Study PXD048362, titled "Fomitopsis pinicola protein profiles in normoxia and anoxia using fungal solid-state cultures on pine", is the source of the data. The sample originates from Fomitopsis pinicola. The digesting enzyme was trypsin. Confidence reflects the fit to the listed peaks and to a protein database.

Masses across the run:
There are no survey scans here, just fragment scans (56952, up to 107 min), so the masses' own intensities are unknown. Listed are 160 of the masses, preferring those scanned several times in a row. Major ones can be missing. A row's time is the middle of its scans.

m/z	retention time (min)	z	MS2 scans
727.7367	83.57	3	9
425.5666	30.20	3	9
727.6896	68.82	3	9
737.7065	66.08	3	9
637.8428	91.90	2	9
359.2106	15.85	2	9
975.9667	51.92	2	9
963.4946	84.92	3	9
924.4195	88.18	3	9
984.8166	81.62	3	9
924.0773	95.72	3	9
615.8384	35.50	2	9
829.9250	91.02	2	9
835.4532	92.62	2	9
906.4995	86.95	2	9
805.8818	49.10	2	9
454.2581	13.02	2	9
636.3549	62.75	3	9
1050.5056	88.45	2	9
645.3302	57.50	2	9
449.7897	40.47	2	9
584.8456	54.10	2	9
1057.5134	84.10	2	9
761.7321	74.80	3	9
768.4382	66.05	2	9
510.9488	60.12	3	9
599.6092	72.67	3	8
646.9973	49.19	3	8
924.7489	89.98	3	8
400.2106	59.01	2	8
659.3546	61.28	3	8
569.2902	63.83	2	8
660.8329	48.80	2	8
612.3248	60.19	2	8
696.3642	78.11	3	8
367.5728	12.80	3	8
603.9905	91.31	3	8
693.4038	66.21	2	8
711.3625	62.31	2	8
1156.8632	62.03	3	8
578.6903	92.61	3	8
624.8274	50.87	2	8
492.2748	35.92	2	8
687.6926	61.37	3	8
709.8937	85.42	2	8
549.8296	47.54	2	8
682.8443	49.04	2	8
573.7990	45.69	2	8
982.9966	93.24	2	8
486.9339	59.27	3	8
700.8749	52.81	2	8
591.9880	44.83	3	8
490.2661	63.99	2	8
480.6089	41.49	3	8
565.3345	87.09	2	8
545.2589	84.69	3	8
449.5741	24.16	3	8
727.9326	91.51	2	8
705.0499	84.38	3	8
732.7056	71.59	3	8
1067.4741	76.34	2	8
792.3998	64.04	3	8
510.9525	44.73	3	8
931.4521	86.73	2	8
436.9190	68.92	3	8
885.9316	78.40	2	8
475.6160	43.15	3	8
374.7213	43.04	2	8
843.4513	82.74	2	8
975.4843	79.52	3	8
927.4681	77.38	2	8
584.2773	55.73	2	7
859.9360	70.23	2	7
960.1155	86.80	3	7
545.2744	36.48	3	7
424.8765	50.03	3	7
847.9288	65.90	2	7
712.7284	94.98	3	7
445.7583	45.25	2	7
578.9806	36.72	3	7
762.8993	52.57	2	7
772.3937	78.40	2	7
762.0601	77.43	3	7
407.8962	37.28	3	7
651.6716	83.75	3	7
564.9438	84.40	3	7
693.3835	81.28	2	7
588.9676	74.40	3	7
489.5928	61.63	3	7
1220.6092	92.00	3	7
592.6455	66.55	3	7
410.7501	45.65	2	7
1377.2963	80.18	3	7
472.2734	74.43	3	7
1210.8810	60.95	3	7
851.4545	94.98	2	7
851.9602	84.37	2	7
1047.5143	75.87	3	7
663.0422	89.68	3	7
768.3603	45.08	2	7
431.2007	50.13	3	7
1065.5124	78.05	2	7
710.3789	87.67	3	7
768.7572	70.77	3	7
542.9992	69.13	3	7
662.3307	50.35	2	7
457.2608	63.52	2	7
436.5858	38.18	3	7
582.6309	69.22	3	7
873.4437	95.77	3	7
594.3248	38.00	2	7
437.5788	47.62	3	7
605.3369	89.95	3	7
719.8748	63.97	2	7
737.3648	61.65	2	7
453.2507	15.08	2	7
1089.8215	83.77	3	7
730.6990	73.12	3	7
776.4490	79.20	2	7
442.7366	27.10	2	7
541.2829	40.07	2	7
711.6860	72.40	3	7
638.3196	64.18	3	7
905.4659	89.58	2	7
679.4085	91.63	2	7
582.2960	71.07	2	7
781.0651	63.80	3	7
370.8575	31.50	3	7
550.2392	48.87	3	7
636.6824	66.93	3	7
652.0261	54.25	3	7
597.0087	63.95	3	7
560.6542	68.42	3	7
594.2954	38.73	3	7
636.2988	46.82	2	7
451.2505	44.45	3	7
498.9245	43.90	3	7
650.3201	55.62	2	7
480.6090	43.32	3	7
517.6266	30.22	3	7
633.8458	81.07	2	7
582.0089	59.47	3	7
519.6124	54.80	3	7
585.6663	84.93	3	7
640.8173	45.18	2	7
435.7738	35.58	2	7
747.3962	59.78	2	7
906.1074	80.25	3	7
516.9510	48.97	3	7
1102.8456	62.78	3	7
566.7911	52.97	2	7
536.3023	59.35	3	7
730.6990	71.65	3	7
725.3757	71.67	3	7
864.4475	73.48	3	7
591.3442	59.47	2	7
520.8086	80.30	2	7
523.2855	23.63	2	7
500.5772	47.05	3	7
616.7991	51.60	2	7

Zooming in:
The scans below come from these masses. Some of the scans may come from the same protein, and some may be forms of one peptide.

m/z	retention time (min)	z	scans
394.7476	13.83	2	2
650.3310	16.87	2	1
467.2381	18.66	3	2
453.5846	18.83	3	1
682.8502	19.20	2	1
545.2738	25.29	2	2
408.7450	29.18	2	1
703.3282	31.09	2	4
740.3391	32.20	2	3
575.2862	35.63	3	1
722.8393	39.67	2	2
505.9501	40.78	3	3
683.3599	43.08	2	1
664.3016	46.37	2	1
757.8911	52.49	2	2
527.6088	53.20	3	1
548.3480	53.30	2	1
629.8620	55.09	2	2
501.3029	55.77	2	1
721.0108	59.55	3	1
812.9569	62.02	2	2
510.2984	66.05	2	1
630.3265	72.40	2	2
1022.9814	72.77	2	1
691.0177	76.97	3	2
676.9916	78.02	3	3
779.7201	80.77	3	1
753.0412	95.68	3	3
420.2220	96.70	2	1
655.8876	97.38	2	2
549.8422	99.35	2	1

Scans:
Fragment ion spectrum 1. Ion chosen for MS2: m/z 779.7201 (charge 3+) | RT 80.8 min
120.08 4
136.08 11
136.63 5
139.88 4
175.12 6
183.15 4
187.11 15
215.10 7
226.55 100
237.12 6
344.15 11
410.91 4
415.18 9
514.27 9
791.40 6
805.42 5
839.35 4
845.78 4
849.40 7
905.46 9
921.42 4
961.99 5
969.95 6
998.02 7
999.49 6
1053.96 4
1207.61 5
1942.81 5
Best hit: DVEAILDVFQAHGHTEIDTAR (confidence 90%)
Source protein: NADP-dependent oxidoreductase domain-containing protein (FOMPIDRAFT_1124669, S8FCD8, Fomitopsis schrenkii)
Annotated peaks: 187.11 = a(2), 344.15 = b(3), 415.18 = b(4), 905.46 = y(16)^2, 215.10 = b(2), 175.12 = y(1), 791.40 = y(14)^2, 999.49 = y(9), 961.99 = y(17)^2, 805.42 = y(7), 120.08 = imm F

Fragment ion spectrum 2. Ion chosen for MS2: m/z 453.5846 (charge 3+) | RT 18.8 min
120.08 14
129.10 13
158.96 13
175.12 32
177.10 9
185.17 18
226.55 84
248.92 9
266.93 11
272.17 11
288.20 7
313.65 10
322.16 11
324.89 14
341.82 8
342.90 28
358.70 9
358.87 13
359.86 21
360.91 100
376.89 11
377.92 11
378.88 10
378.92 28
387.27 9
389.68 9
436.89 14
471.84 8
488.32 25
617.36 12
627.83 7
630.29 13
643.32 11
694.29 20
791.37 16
Best hit: NKREDVETVLR (confidence 99%)
Source protein: E3 ubiquitin-protein ligase (FOMPIDRAFT_1124145, S8E3C4, Fomitopsis schrenkii)
Annotated peaks: 175.12 = y(1), 488.32 = y(4), 617.36 = y(5), 322.16 = b(5)^2, 643.32 = b(5), 313.65 = b(5)-NH3^2, 387.27 = y(3), 288.20 = y(2)

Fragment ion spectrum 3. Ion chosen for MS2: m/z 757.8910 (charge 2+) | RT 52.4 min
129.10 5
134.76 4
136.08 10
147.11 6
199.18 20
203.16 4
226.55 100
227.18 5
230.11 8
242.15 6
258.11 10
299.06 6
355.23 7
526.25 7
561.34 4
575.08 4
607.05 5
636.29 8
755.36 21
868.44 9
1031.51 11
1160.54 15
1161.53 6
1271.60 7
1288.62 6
Best hit: ILQEYITQESYK (confidence 99%)
Source protein: Clathrin adaptor mu subunit (FOMPIDRAFT_146632, S8EU79, Fomitopsis schrenkii)
Annotated peaks: 755.36 = y(6), 199.18 = a(2), 1160.54 = y(9), 1031.51 = y(8), 258.11 = internal QE, 136.08 = imm Y, 868.44 = y(7), 636.29 = y(5)-H2O, 230.11 = internal TQ, 355.23 = b(3), 526.25 = y(4), 1288.62 = y(10), 147.11 = y(1), 242.15 = internal LQ, 129.10 = y(1)-H2O, 227.18 = b(2)

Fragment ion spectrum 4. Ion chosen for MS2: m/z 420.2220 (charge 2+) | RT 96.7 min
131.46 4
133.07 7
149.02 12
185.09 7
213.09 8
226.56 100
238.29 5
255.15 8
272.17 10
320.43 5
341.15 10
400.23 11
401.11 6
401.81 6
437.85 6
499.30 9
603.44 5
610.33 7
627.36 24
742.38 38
Best hit: DPQINPR (confidence 85%)
Source protein: Uncharacterized protein (DAEQUDRAFT_726708, A0A165QFS3, Daedalea quercina)
Annotated peaks: 627.36 = y(5), 341.15 = b(3), 272.17 = y(2), 499.30 = y(4), 255.15 = y(2)-NH3, 213.09 = b(2), 185.09 = a(2), 610.33 = y(5)-NH3

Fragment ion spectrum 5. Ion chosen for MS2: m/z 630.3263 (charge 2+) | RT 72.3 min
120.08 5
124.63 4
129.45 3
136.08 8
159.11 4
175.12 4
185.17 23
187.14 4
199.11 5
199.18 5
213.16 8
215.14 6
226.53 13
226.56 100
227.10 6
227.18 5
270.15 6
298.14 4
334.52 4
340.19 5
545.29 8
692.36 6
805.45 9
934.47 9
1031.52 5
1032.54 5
Best hit: VEPELFPC[Carbamidomethyl]LR (confidence 99%)
Source protein: NADP-dependent oxidoreductase domain-containing protein (FOMPIDRAFT_1124669, S8FCD8, Fomitopsis schrenkii)
Annotated peaks: 805.45 = y(6), 934.47 = y(7), 545.29 = y(4), 692.36 = y(5), 120.08 = imm F, 1031.52 = y(8), 175.12 = y(1)

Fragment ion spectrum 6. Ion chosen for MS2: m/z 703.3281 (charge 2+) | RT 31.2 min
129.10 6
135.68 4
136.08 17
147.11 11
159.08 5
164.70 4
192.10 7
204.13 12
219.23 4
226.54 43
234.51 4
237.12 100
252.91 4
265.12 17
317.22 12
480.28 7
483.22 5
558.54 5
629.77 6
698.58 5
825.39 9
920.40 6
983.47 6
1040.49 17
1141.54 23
Best hit: TYTGGTSEEYLGK (confidence 99%)
Source protein: NADP-dependent oxidoreductase domain-containing protein (FOMPIDRAFT_1124669, S8FCD8, Fomitopsis schrenkii)
Annotated peaks: 237.12 = a(2), 1141.54 = y(11), 265.12 = b(2), 136.08 = imm Y, 1040.49 = y(10), 204.13 = y(2), 317.22 = y(3), 147.11 = y(1), 825.39 = y(7), 480.28 = y(4), 129.10 = y(1)-H2O, 983.47 = y(9), 159.08 = internal TG, 483.22 = y(9)-H2O^2

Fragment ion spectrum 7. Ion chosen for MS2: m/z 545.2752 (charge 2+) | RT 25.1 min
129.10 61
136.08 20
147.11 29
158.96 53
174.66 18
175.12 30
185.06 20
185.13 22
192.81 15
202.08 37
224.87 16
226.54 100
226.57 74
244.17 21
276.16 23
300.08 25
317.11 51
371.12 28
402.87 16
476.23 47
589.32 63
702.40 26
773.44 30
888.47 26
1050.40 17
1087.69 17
Best hit: SNDAILAEEK (confidence 99%)
Source protein: Adenosine kinase (FOMPIDRAFT_1024210, S8E7N0, Fomitopsis schrenkii)
Annotated peaks: 589.32 = y(5), 129.10 = y(1)-H2O, 317.11 = b(3), 476.23 = y(4), 202.08 = b(2), 773.44 = y(7), 147.11 = y(1), 371.12 = b(4)-NH3, 888.47 = y(8), 702.40 = y(6), 300.08 = b(3)-NH3, 276.16 = y(2), 185.13 = internal AI, 185.06 = b(2)-NH3

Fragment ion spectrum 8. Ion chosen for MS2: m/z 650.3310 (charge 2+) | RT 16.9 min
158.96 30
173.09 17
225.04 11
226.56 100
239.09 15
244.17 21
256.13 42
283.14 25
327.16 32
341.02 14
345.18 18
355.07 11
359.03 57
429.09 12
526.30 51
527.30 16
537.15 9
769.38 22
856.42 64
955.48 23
Best hit: ATTAVSGADPANPK (confidence 90%)
Source protein: Adenosine kinase (FOMPIDRAFT_1024210, S8E7N0, Fomitopsis schrenkii)
Annotated peaks: 856.42 = y(9), 526.30 = y(5), 256.13 = b(3)-H2O, 327.16 = b(4)-H2O, 283.14 = internal PAN, 955.48 = y(10), 769.38 = y(8), 244.17 = y(2), 345.18 = b(4), 173.09 = b(2)

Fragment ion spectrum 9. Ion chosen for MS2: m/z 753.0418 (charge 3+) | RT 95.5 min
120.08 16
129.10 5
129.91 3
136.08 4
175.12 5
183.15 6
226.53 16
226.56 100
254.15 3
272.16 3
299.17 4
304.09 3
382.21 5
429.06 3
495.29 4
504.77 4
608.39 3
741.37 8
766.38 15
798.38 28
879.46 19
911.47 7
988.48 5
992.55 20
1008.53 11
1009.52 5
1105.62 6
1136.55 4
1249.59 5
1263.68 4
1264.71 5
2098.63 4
Best hit: KYGISFYEFNPLGGGFFTGR (confidence 90%)
Source protein: NADP-dependent oxidoreductase domain-containing protein (FOMPIDRAFT_1124669, S8FCD8, Fomitopsis schrenkii)
Annotated peaks: 798.38 = y(8), 120.08 = imm F, 1008.53 = y(10), 741.37 = y(7), 911.47 = y(9), 1249.59 = b(10), 988.48 = b(8), 175.12 = y(1), 382.21 = internal NPLG, 504.77 = y(10)^2, 136.08 = imm Y

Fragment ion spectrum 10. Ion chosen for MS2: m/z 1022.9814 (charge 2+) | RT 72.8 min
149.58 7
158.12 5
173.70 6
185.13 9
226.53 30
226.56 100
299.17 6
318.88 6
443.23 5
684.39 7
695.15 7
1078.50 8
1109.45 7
Best hit: ALNADQLEM[Oxidation]WYLHGPDR (confidence 60%)
Source protein: NADP-dependent oxidoreductase domain-containing protein (FOMPIDRAFT_1124669, S8FCD8, Fomitopsis schrenkii), if the peptide is right
Annotated peaks: 185.13 = b(2), 299.17 = b(3)

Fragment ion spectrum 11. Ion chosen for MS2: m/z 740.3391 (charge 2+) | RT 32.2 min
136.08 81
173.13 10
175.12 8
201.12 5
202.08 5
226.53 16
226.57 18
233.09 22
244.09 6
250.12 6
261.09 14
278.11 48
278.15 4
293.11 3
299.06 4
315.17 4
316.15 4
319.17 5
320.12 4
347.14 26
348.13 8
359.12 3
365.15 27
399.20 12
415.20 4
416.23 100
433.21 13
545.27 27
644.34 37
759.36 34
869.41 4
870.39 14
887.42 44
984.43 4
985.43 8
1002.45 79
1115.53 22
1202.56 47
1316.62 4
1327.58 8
Best hit: YNSLDQDVEPGSR (confidence 99%)
Source protein: NADP-dependent oxidoreductase domain-containing protein (FOMPIDRAFT_1124669, S8FCD8, Fomitopsis schrenkii)
Annotated peaks: 416.23 = y(4), 136.08 = imm Y, 1002.45 = y(9), 278.11 = b(2), 1202.56 = y(11), 887.42 = y(8), 644.34 = y(6), 759.36 = y(7), 545.27 = y(5), 365.15 = b(3), 347.14 = b(3)-H2O, 1115.53 = y(10), 261.09 = b(2)-NH3, 870.39 = y(8)-NH3, 399.20 = y(4)-NH3, 173.13 = internal SL-CO, 175.12 = y(1), 985.43 = y(9)-NH3, 244.09 = internal DQ, 250.12 = a(2), 202.08 = internal NS, 319.17 = y(3), 201.12 = internal SL, 315.17 = internal NSL, 869.41 = y(8)-H2O, 984.43 = y(9)-H2O, 316.15 = internal SLD, 1316.62 = y(12), 359.12 = internal DQD

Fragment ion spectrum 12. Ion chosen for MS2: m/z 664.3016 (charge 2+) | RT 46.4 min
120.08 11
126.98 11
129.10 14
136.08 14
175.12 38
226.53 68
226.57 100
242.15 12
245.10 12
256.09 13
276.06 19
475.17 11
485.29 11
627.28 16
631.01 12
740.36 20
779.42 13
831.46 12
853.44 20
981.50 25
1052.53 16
Best hit: DC[Carbamidomethyl]AGAILYSSDR (confidence 99%)
Source protein: Acyl-CoA dehydrogenase NM domain-like protein (FOMPIDRAFT_1037237, S8E1H6, Fomitopsis schrenkii)
Annotated peaks: 175.12 = y(1), 981.50 = y(9), 740.36 = y(6), 853.44 = y(7), 276.06 = b(2), 627.28 = y(5), 1052.53 = y(10), 136.08 = imm Y, 475.17 = b(5)

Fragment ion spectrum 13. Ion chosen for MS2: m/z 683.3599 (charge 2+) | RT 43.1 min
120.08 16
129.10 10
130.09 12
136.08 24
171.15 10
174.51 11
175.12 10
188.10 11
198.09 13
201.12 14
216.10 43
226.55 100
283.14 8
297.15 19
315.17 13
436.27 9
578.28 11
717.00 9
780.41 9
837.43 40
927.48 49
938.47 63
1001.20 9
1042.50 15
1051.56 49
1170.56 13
Best hit: unidentified

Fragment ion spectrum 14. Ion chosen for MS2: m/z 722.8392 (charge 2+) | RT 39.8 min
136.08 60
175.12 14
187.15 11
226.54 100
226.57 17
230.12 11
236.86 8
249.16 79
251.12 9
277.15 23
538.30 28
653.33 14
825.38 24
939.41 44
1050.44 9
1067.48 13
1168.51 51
Best hit: YITQNGDDYSLR (confidence 99%)
Source protein: Clathrin adaptor mu subunit (FOMPIDRAFT_146632, S8EU79, Fomitopsis schrenkii)
Annotated peaks: 249.16 = a(2), 136.08 = imm Y, 1168.51 = y(10), 939.41 = y(8), 538.30 = y(4), 825.38 = y(7), 277.15 = b(2), 175.12 = y(1), 653.33 = y(5), 1067.48 = y(9), 230.12 = internal TQ, 1050.44 = y(9)-NH3

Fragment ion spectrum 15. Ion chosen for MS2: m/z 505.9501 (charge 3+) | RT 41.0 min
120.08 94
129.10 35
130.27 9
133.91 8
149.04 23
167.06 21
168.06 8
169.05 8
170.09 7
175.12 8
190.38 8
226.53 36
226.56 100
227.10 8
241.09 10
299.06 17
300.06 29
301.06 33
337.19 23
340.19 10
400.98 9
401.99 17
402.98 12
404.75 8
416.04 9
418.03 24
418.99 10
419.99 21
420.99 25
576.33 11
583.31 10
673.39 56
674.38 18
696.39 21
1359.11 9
Best hit: KVEPELFPC[Carbamidomethyl]LRK (confidence 90%)
Source protein: NADP-dependent oxidoreductase domain-containing protein (FOMPIDRAFT_1124669, S8FCD8, Fomitopsis schrenkii)
Annotated peaks: 120.08 = imm F, 673.39 = y(5), 129.10 = y(1)-H2O, 337.19 = y(5)^2, 696.39 = b(6), 576.33 = y(4), 340.19 = b(3)-NH3, 583.31 = b(5)

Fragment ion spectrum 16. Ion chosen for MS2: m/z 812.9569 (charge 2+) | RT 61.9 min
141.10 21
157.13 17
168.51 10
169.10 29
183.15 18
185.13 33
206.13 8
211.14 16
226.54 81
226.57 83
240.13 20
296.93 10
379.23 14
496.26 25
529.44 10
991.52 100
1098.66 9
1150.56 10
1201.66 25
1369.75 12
Best hit: ALAPAPLPGTTFAAQAK (confidence 90%)
Source protein: Acyltransferase ChoActase/COT/CPT (DAEQUDRAFT_673400, A0A165NT76, Daedalea quercina)
Annotated peaks: 991.52 = y(10), 185.13 = b(2), 496.26 = y(10)^2, 1201.66 = y(12), 240.13 = internal APA, 157.13 = a(2), 1369.75 = y(14)

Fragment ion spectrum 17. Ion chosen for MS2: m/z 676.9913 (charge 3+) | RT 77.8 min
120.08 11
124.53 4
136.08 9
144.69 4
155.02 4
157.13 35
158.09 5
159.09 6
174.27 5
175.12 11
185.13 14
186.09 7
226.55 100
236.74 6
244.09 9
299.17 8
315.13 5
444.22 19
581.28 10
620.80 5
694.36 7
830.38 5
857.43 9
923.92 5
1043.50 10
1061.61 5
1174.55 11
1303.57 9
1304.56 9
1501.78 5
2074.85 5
Best hit: ALNADQLEMWYLHGPDR (confidence 99%)
Source protein: NADP-dependent oxidoreductase domain-containing protein (FOMPIDRAFT_1124669, S8FCD8, Fomitopsis schrenkii)
Annotated peaks: 157.13 = a(2), 444.22 = y(4), 185.13 = b(2), 1174.55 = y(9), 175.12 = y(1), 1043.50 = y(8), 581.28 = y(5), 244.09 = internal DQ, 136.08 = imm Y, 857.43 = y(7), 299.17 = b(3), 186.09 = internal NA, 694.36 = y(6), 159.09 = imm W, 830.38 = y(13)^2, 158.09 = y(1)-NH3

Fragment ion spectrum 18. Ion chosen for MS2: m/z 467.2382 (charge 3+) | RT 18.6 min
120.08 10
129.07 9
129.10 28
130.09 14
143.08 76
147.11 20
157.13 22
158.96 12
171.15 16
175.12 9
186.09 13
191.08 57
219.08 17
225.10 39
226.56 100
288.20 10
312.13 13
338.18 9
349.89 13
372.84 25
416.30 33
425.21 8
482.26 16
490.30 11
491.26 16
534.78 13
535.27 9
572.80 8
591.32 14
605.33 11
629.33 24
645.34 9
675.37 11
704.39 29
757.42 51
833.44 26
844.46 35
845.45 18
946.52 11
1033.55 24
Best hit: SMISHSPEDLRK (confidence 99%)
Source protein: NADP-dependent oxidoreductase domain-containing protein (FOMPIDRAFT_1124669, S8FCD8, Fomitopsis schrenkii)
Annotated peaks: 191.08 = a(2), 757.42 = y(6), 844.46 = y(7), 416.30 = y(3), 129.10 = y(1)-H2O, 147.11 = y(1), 219.08 = b(2), 491.26 = y(8)^2, 482.26 = y(8)-H2O^2, 591.32 = y(10)^2, 130.09 = y(1)-NH3, 312.13 = internal SHS, 534.78 = y(9)^2

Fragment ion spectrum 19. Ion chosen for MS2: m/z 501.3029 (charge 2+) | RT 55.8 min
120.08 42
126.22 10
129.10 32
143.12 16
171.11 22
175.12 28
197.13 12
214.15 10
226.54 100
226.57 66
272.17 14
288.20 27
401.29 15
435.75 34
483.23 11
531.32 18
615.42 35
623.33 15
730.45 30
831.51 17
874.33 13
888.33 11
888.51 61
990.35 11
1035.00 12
Best hit: LGTDTLILR (confidence 99%)
Source protein: E3 ubiquitin-protein ligase (FOMPIDRAFT_1124145, S8E3C4, Fomitopsis schrenkii)
Annotated peaks: 888.51 = y(8), 615.42 = y(5), 435.75 = y(8)-H2O^2, 730.45 = y(6), 175.12 = y(1), 288.20 = y(2), 171.11 = b(2), 143.12 = a(2), 401.29 = y(3)

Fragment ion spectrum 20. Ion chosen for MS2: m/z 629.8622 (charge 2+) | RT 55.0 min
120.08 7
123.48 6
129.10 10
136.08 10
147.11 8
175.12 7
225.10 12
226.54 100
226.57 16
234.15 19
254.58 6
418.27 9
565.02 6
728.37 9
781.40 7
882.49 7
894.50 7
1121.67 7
Best hit: HSNLYLLALSK (confidence 99%)
Source protein: Clathrin adaptor mu subunit (FOMPIDRAFT_146632, S8EU79, Fomitopsis schrenkii)
Annotated peaks: 234.15 = y(2), 225.10 = b(2), 136.08 = imm Y, 129.10 = y(1)-H2O, 728.37 = b(6), 418.27 = y(4), 147.11 = y(1), 1121.67 = y(10)

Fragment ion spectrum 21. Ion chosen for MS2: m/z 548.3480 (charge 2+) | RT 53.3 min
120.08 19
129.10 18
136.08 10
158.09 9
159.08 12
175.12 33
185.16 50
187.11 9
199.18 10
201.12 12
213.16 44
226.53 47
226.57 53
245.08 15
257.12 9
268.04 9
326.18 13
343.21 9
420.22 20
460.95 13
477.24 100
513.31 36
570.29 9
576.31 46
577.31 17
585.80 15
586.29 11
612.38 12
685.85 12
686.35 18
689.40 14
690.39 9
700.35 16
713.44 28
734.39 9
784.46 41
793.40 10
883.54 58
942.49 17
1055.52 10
Best hit: IVVATVGLPAR (confidence 99%)
Source protein: fructose-2,6-bisphosphate 2-phosphatase (DAEQUDRAFT_729825, A0A165NE67, Daedalea quercina)
Annotated peaks: 883.54 = y(9), 185.16 = a(2), 213.16 = b(2), 784.46 = y(8), 513.31 = y(5), 175.12 = y(1), 713.44 = y(7), 326.18 = y(3)-NH3, 612.38 = y(6), 343.21 = y(3), 158.09 = y(1)-NH3

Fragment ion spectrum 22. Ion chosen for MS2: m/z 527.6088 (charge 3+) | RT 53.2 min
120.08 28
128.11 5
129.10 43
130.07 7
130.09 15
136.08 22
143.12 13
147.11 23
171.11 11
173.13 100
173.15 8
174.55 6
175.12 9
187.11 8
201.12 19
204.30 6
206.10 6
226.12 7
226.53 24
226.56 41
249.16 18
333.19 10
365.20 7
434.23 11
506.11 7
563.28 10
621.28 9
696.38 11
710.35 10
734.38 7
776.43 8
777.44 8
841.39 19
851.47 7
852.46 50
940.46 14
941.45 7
Best hit: LGLNDKVMFETTGR (confidence 99%)
Source protein: Clathrin adaptor mu subunit (FOMPIDRAFT_146632, S8EU79, Fomitopsis schrenkii)
Annotated peaks: 120.08 = imm F, 841.39 = y(7), 940.46 = y(8), 143.12 = a(2), 434.23 = y(4), 171.11 = b(2), 710.35 = y(6), 563.28 = y(5), 333.19 = y(3), 175.12 = y(1), 734.38 = y(13)^2

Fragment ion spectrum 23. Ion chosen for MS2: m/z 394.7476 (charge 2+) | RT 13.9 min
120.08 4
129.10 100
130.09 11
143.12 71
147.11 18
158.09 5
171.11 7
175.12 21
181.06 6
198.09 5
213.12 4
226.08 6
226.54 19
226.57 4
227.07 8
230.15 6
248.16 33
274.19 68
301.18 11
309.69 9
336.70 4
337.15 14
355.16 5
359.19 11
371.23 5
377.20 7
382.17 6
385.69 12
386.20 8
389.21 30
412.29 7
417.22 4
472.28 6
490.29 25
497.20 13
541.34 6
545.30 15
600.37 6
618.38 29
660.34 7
Best hit: GLKIETK (confidence 99%)
Source protein: NADP-dependent oxidoreductase domain-containing protein (FOMPIDRAFT_1124669, S8FCD8, Fomitopsis schrenkii)
Annotated peaks: 129.10 = y(1)-H2O, 143.12 = a(2), 248.16 = y(2), 618.38 = y(5), 490.29 = y(4), 147.11 = y(1), 130.09 = y(1)-NH3, 301.18 = y(5)-NH3^2, 359.19 = y(3)-H2O, 309.69 = y(5)^2, 171.11 = b(2), 377.20 = y(3), 412.29 = b(4), 230.15 = y(2)-H2O, 541.34 = b(5), 600.37 = y(5)-H2O, 472.28 = y(4)-H2O, 371.23 = internal KIE

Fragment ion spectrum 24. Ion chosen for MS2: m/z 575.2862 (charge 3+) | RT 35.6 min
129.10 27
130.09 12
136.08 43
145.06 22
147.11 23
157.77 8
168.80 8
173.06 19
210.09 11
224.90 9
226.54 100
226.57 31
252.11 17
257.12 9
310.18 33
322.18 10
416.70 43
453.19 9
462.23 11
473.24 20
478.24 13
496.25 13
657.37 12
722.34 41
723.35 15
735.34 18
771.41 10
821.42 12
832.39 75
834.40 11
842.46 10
Best hit: AHLSSPEVAPC[Carbamidomethyl]IESAR (confidence 90%)
Source protein: Adenosine kinase (FOMPIDRAFT_1024210, S8E7N0, Fomitopsis schrenkii)
Annotated peaks: 832.39 = y(7), 416.70 = y(7)^2, 722.34 = b(7), 735.34 = y(6), 478.24 = b(5)-H2O, 496.25 = b(5), 821.42 = b(8), 462.23 = y(4), 322.18 = b(3)

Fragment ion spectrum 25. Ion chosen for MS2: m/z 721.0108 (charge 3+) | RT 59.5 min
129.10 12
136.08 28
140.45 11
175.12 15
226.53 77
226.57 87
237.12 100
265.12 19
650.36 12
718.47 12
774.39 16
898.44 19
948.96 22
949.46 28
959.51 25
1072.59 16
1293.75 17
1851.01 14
Relative to scan 6, the neutral mass is about 755.37 Da heavier. The peaks in common include scan 6's b(2). Shifted by that mass: that scan's y(2) to 959.51 (y(8) here), y(3) to 1072.59 (y(9) here).
Best hit: TYTGGTSEEYLGKIDWQGR (confidence 90%)
Source protein: NADP-dependent oxidoreductase domain-containing protein (FOMPIDRAFT_1124669, S8FCD8, Fomitopsis schrenkii)
Annotated peaks: 237.12 = a(2), 949.46 = y(17)^2 iso1, 136.08 = imm Y, 959.51 = y(8), 948.96 = y(17)^2, 898.44 = y(16)^2, 265.12 = b(2), 774.39 = y(6), 1072.59 = y(9), 175.12 = y(1)

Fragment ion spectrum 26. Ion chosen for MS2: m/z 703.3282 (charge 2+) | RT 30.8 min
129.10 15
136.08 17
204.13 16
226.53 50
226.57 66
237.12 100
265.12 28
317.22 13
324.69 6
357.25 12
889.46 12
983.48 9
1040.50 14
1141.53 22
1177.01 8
The same precursor as scan 6 and at about the same time. The peaks in common include that scan's b(2), y(2), y(3), y(9), y(10) and y(11).
Best hit: TYTGGTSEEYLGK (confidence 90%)
Source protein: NADP-dependent oxidoreductase domain-containing protein (FOMPIDRAFT_1124669, S8FCD8, Fomitopsis schrenkii)
Annotated peaks: 237.12 = a(2), 265.12 = b(2), 1141.53 = y(11), 136.08 = imm Y, 204.13 = y(2), 129.10 = y(1)-H2O, 1040.50 = y(10), 317.22 = y(3), 983.48 = y(9)

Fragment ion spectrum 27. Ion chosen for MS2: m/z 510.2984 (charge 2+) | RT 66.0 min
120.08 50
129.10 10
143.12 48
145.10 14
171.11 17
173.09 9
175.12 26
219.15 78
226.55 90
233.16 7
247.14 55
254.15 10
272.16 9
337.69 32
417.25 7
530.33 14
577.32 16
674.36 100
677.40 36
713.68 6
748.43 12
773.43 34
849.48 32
Best hit: GITAFIIER (confidence 99%)
Source protein: Acyl-CoA dehydrogenase NM domain-like protein (FOMPIDRAFT_1037237, S8E1H6, Fomitopsis schrenkii)
Annotated peaks: 120.08 = imm F, 143.12 = a(2), 677.40 = y(5), 849.48 = y(7), 175.12 = y(1), 171.11 = b(2), 530.33 = y(4), 748.43 = y(6), 254.15 = b(3)-H2O, 272.16 = b(3), 417.25 = y(3)

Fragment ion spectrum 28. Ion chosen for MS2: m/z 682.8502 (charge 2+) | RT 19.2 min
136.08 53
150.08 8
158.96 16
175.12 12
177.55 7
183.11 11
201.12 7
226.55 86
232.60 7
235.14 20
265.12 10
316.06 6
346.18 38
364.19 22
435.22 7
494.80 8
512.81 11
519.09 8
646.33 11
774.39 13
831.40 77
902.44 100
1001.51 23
Best hit: VTYVAGGASQNAAR (confidence 99%)
Source protein: Adenosine kinase (FOMPIDRAFT_1024210, S8E7N0, Fomitopsis schrenkii)
Annotated peaks: 902.44 = y(10), 831.40 = y(9), 136.08 = imm Y, 346.18 = b(3)-H2O, 1001.51 = y(11), 364.19 = b(3), 774.39 = y(8), 175.12 = y(1), 646.33 = y(6), 183.11 = b(2)-H2O, 265.12 = internal TY, 201.12 = b(2), 435.22 = internal TYVA

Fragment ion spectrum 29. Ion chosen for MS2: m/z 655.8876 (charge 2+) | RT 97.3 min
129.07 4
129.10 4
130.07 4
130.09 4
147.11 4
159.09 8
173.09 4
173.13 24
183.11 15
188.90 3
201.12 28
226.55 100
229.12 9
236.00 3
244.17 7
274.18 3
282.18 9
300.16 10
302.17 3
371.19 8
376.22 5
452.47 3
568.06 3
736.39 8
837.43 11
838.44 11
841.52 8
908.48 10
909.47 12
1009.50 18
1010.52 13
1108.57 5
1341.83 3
Best hit: DLAAVAASIAALPK (confidence 90%)
Source protein: Adenosine kinase (FOMPIDRAFT_1024210, S8E7N0, Fomitopsis schrenkii)
Annotated peaks: 201.12 = a(2), 300.16 = b(3), 282.18 = internal ALP, 229.12 = b(2), 371.19 = b(4), 841.52 = y(9), 244.17 = y(2), 129.10 = y(1)-H2O, 147.11 = y(1), 130.09 = y(1)-NH3

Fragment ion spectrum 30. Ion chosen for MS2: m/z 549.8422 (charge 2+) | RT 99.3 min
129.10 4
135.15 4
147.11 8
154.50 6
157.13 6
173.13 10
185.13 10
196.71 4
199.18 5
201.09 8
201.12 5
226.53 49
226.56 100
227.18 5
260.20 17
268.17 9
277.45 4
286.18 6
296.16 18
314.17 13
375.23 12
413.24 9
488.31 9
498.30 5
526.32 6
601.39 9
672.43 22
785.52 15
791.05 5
Best hit: [Acetyl]-ASLIAILDLK (confidence 99%)
Source protein: Clathrin adaptor mu subunit (FOMPIDRAFT_146632, S8EU79, Fomitopsis schrenkii)
Annotated peaks: 672.43 = y(6), 296.16 = b(3)-H2O, 260.20 = y(2), 785.52 = y(7), 314.17 = b(3), 375.23 = y(3), 601.39 = y(5), 488.31 = y(4), 413.24 = internal AILD, 147.11 = y(1), 201.09 = b(2), 286.18 = a(3), 129.10 = y(1)-H2O

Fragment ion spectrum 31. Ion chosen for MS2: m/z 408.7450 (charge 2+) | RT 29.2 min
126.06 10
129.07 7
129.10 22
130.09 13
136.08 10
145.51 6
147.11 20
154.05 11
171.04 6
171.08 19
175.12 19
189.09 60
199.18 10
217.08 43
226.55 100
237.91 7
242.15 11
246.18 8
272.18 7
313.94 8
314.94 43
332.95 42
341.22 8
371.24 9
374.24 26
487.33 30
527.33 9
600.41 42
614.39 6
Best hit: SEILGAVK (confidence 99%)
Source protein: Clathrin adaptor mu subunit (FOMPIDRAFT_146632, S8EU79, Fomitopsis schrenkii)
Annotated peaks: 189.09 = a(2), 217.08 = b(2), 600.41 = y(6), 487.33 = y(5), 374.24 = y(4), 129.10 = y(1)-H2O, 147.11 = y(1), 130.09 = y(1)-NH3, 242.15 = internal LGA, 246.18 = y(2), 341.22 = internal LGAV

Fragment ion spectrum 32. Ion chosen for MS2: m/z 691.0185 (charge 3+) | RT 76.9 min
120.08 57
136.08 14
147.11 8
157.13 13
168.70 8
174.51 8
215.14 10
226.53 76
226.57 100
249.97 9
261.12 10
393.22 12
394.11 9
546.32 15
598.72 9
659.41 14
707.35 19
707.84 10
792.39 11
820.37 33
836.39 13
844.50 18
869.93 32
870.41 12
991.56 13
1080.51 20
Best hit: ARYWNEPYFNAIASIQK (confidence 45%); else ARYWNEPYFNALASLQK (confidence 45%)
Leucine and isoleucine cannot be told apart here.
Source protein: NADP-dependent oxidoreductase domain-containing protein (FOMPIDRAFT_1124669, S8FCD8, Fomitopsis schrenkii)
Annotated peaks, taking the likeliest candidate: 120.08 = imm F, 820.37 = b(6), 1080.51 = b(8), 844.50 = y(8), 546.32 = y(5), 659.41 = y(6), 136.08 = imm Y, 991.56 = y(9), 147.11 = y(1)

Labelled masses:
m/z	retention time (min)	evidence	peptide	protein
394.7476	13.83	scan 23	GLKIETK	NADP-dependent oxidoreductase domain-containing protein (S8FCD8)
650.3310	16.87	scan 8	ATTAVSGADPANPK	Adenosine kinase (S8E7N0)
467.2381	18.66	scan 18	SMISHSPEDLRK	NADP-dependent oxidoreductase domain-containing protein (S8FCD8)
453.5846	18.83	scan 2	NKREDVETVLR	E3 ubiquitin-protein ligase (S8E3C4)
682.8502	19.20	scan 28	VTYVAGGASQNAAR	Adenosine kinase (S8E7N0)
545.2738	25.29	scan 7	SNDAILAEEK	Adenosine kinase (S8E7N0)
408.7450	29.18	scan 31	SEILGAVK	Clathrin adaptor mu subunit (S8EU79)
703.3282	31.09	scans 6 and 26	TYTGGTSEEYLGK	NADP-dependent oxidoreductase domain-containing protein (S8FCD8)
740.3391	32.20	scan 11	YNSLDQDVEPGSR	NADP-dependent oxidoreductase domain-containing protein (S8FCD8)
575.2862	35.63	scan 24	AHLSSPEVAPC[Carbamidomethyl]IESAR	Adenosine kinase (S8E7N0)
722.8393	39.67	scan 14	YITQNGDDYSLR	Clathrin adaptor mu subunit (S8EU79)
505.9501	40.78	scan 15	KVEPELFPC[Carbamidomethyl]LRK	NADP-dependent oxidoreductase domain-containing protein (S8FCD8)
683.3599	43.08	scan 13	not assigned	-
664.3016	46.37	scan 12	DC[Carbamidomethyl]AGAILYSSDR	Acyl-CoA dehydrogenase NM domain-like protein (S8E1H6)
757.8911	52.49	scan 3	ILQEYITQESYK	Clathrin adaptor mu subunit (S8EU79)
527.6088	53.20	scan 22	LGLNDKVMFETTGR	Clathrin adaptor mu subunit (S8EU79)
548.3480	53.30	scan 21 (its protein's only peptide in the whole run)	IVVATVGLPAR	fructose-2,6-bisphosphate 2-phosphatase (A0A165NE67) (rests on one peptide)
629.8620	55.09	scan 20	HSNLYLLALSK	Clathrin adaptor mu subunit (S8EU79)
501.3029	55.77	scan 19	LGTDTLILR	E3 ubiquitin-protein ligase (S8E3C4)
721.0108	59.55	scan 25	TYTGGTSEEYLGKIDWQGR	NADP-dependent oxidoreductase domain-containing protein (S8FCD8)
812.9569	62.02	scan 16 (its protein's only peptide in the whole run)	ALAPAPLPGTTFAAQAK	Acyltransferase ChoActase/COT/CPT (A0A165NT76) (rests on one peptide)
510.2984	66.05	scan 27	GITAFIIER	Acyl-CoA dehydrogenase NM domain-like protein (S8E1H6)
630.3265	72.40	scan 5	VEPELFPC[Carbamidomethyl]LR	NADP-dependent oxidoreductase domain-containing protein (S8FCD8)
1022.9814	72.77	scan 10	ALNADQLEM[Oxidation]WYLHGPDR (uncertain)	NADP-dependent oxidoreductase domain-containing protein (S8FCD8), if the peptide is right
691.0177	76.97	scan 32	ARYWNEPYFNAIASIQK (I or L uncertain)	NADP-dependent oxidoreductase domain-containing protein (S8FCD8)
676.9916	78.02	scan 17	ALNADQLEMWYLHGPDR	NADP-dependent oxidoreductase domain-containing protein (S8FCD8)
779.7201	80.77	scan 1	DVEAILDVFQAHGHTEIDTAR	NADP-dependent oxidoreductase domain-containing protein (S8FCD8)
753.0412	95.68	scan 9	KYGISFYEFNPLGGGFFTGR	NADP-dependent oxidoreductase domain-containing protein (S8FCD8)
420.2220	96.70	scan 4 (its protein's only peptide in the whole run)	DPQINPR	Uncharacterized protein (A0A165QFS3) (rests on one peptide)
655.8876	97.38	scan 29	DLAAVAASIAALPK	Adenosine kinase (S8E7N0)
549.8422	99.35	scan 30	[Acetyl]-ASLIAILDLK	Clathrin adaptor mu subunit (S8EU79)

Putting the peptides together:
- Scans 1, 5, 6, 9, 11, 15, 17, 18, 23, 25, 26 and 32: 11 peptides of NADP-dependent oxidoreductase domain-containing protein (FOMPIDRAFT_1124669, S8FCD8, Fomitopsis schrenkii). These scans cover residues 33-79, 95-106, 114-130, 191-234 and 247-263 of its 340 residues. Scan 10 may belong here too.
- Scans 2 and 19: 2 peptides of E3 ubiquitin-protein ligase (FOMPIDRAFT_1124145, S8E3C4, Fomitopsis schrenkii). These scans cover residues 369-377 and 924-934 of its 1821 residues.
- Scans 3, 14, 20, 22, 30 and 31: 6 peptides of Clathrin adaptor mu subunit (FOMPIDRAFT_146632, S8EU79, Fomitopsis schrenkii). These scans cover residues 2-11, 62-72, 130-141, 191-198, 211-224 and 413-424 of its 437 residues.
- Scans 7, 8, 24, 28 and 29: 5 peptides of Adenosine kinase (FOMPIDRAFT_1024210, S8E7N0, Fomitopsis schrenkii). These scans cover residues 32-41, 55-68, 142-157, 235-248 and 265-278 of its 345 residues.
- Scans 12 and 27: 2 peptides of Acyl-CoA dehydrogenase NM domain-like protein (FOMPIDRAFT_1037237, S8E1H6, Fomitopsis schrenkii). These scans cover residues 219-227 and 354-365 of its 425 residues.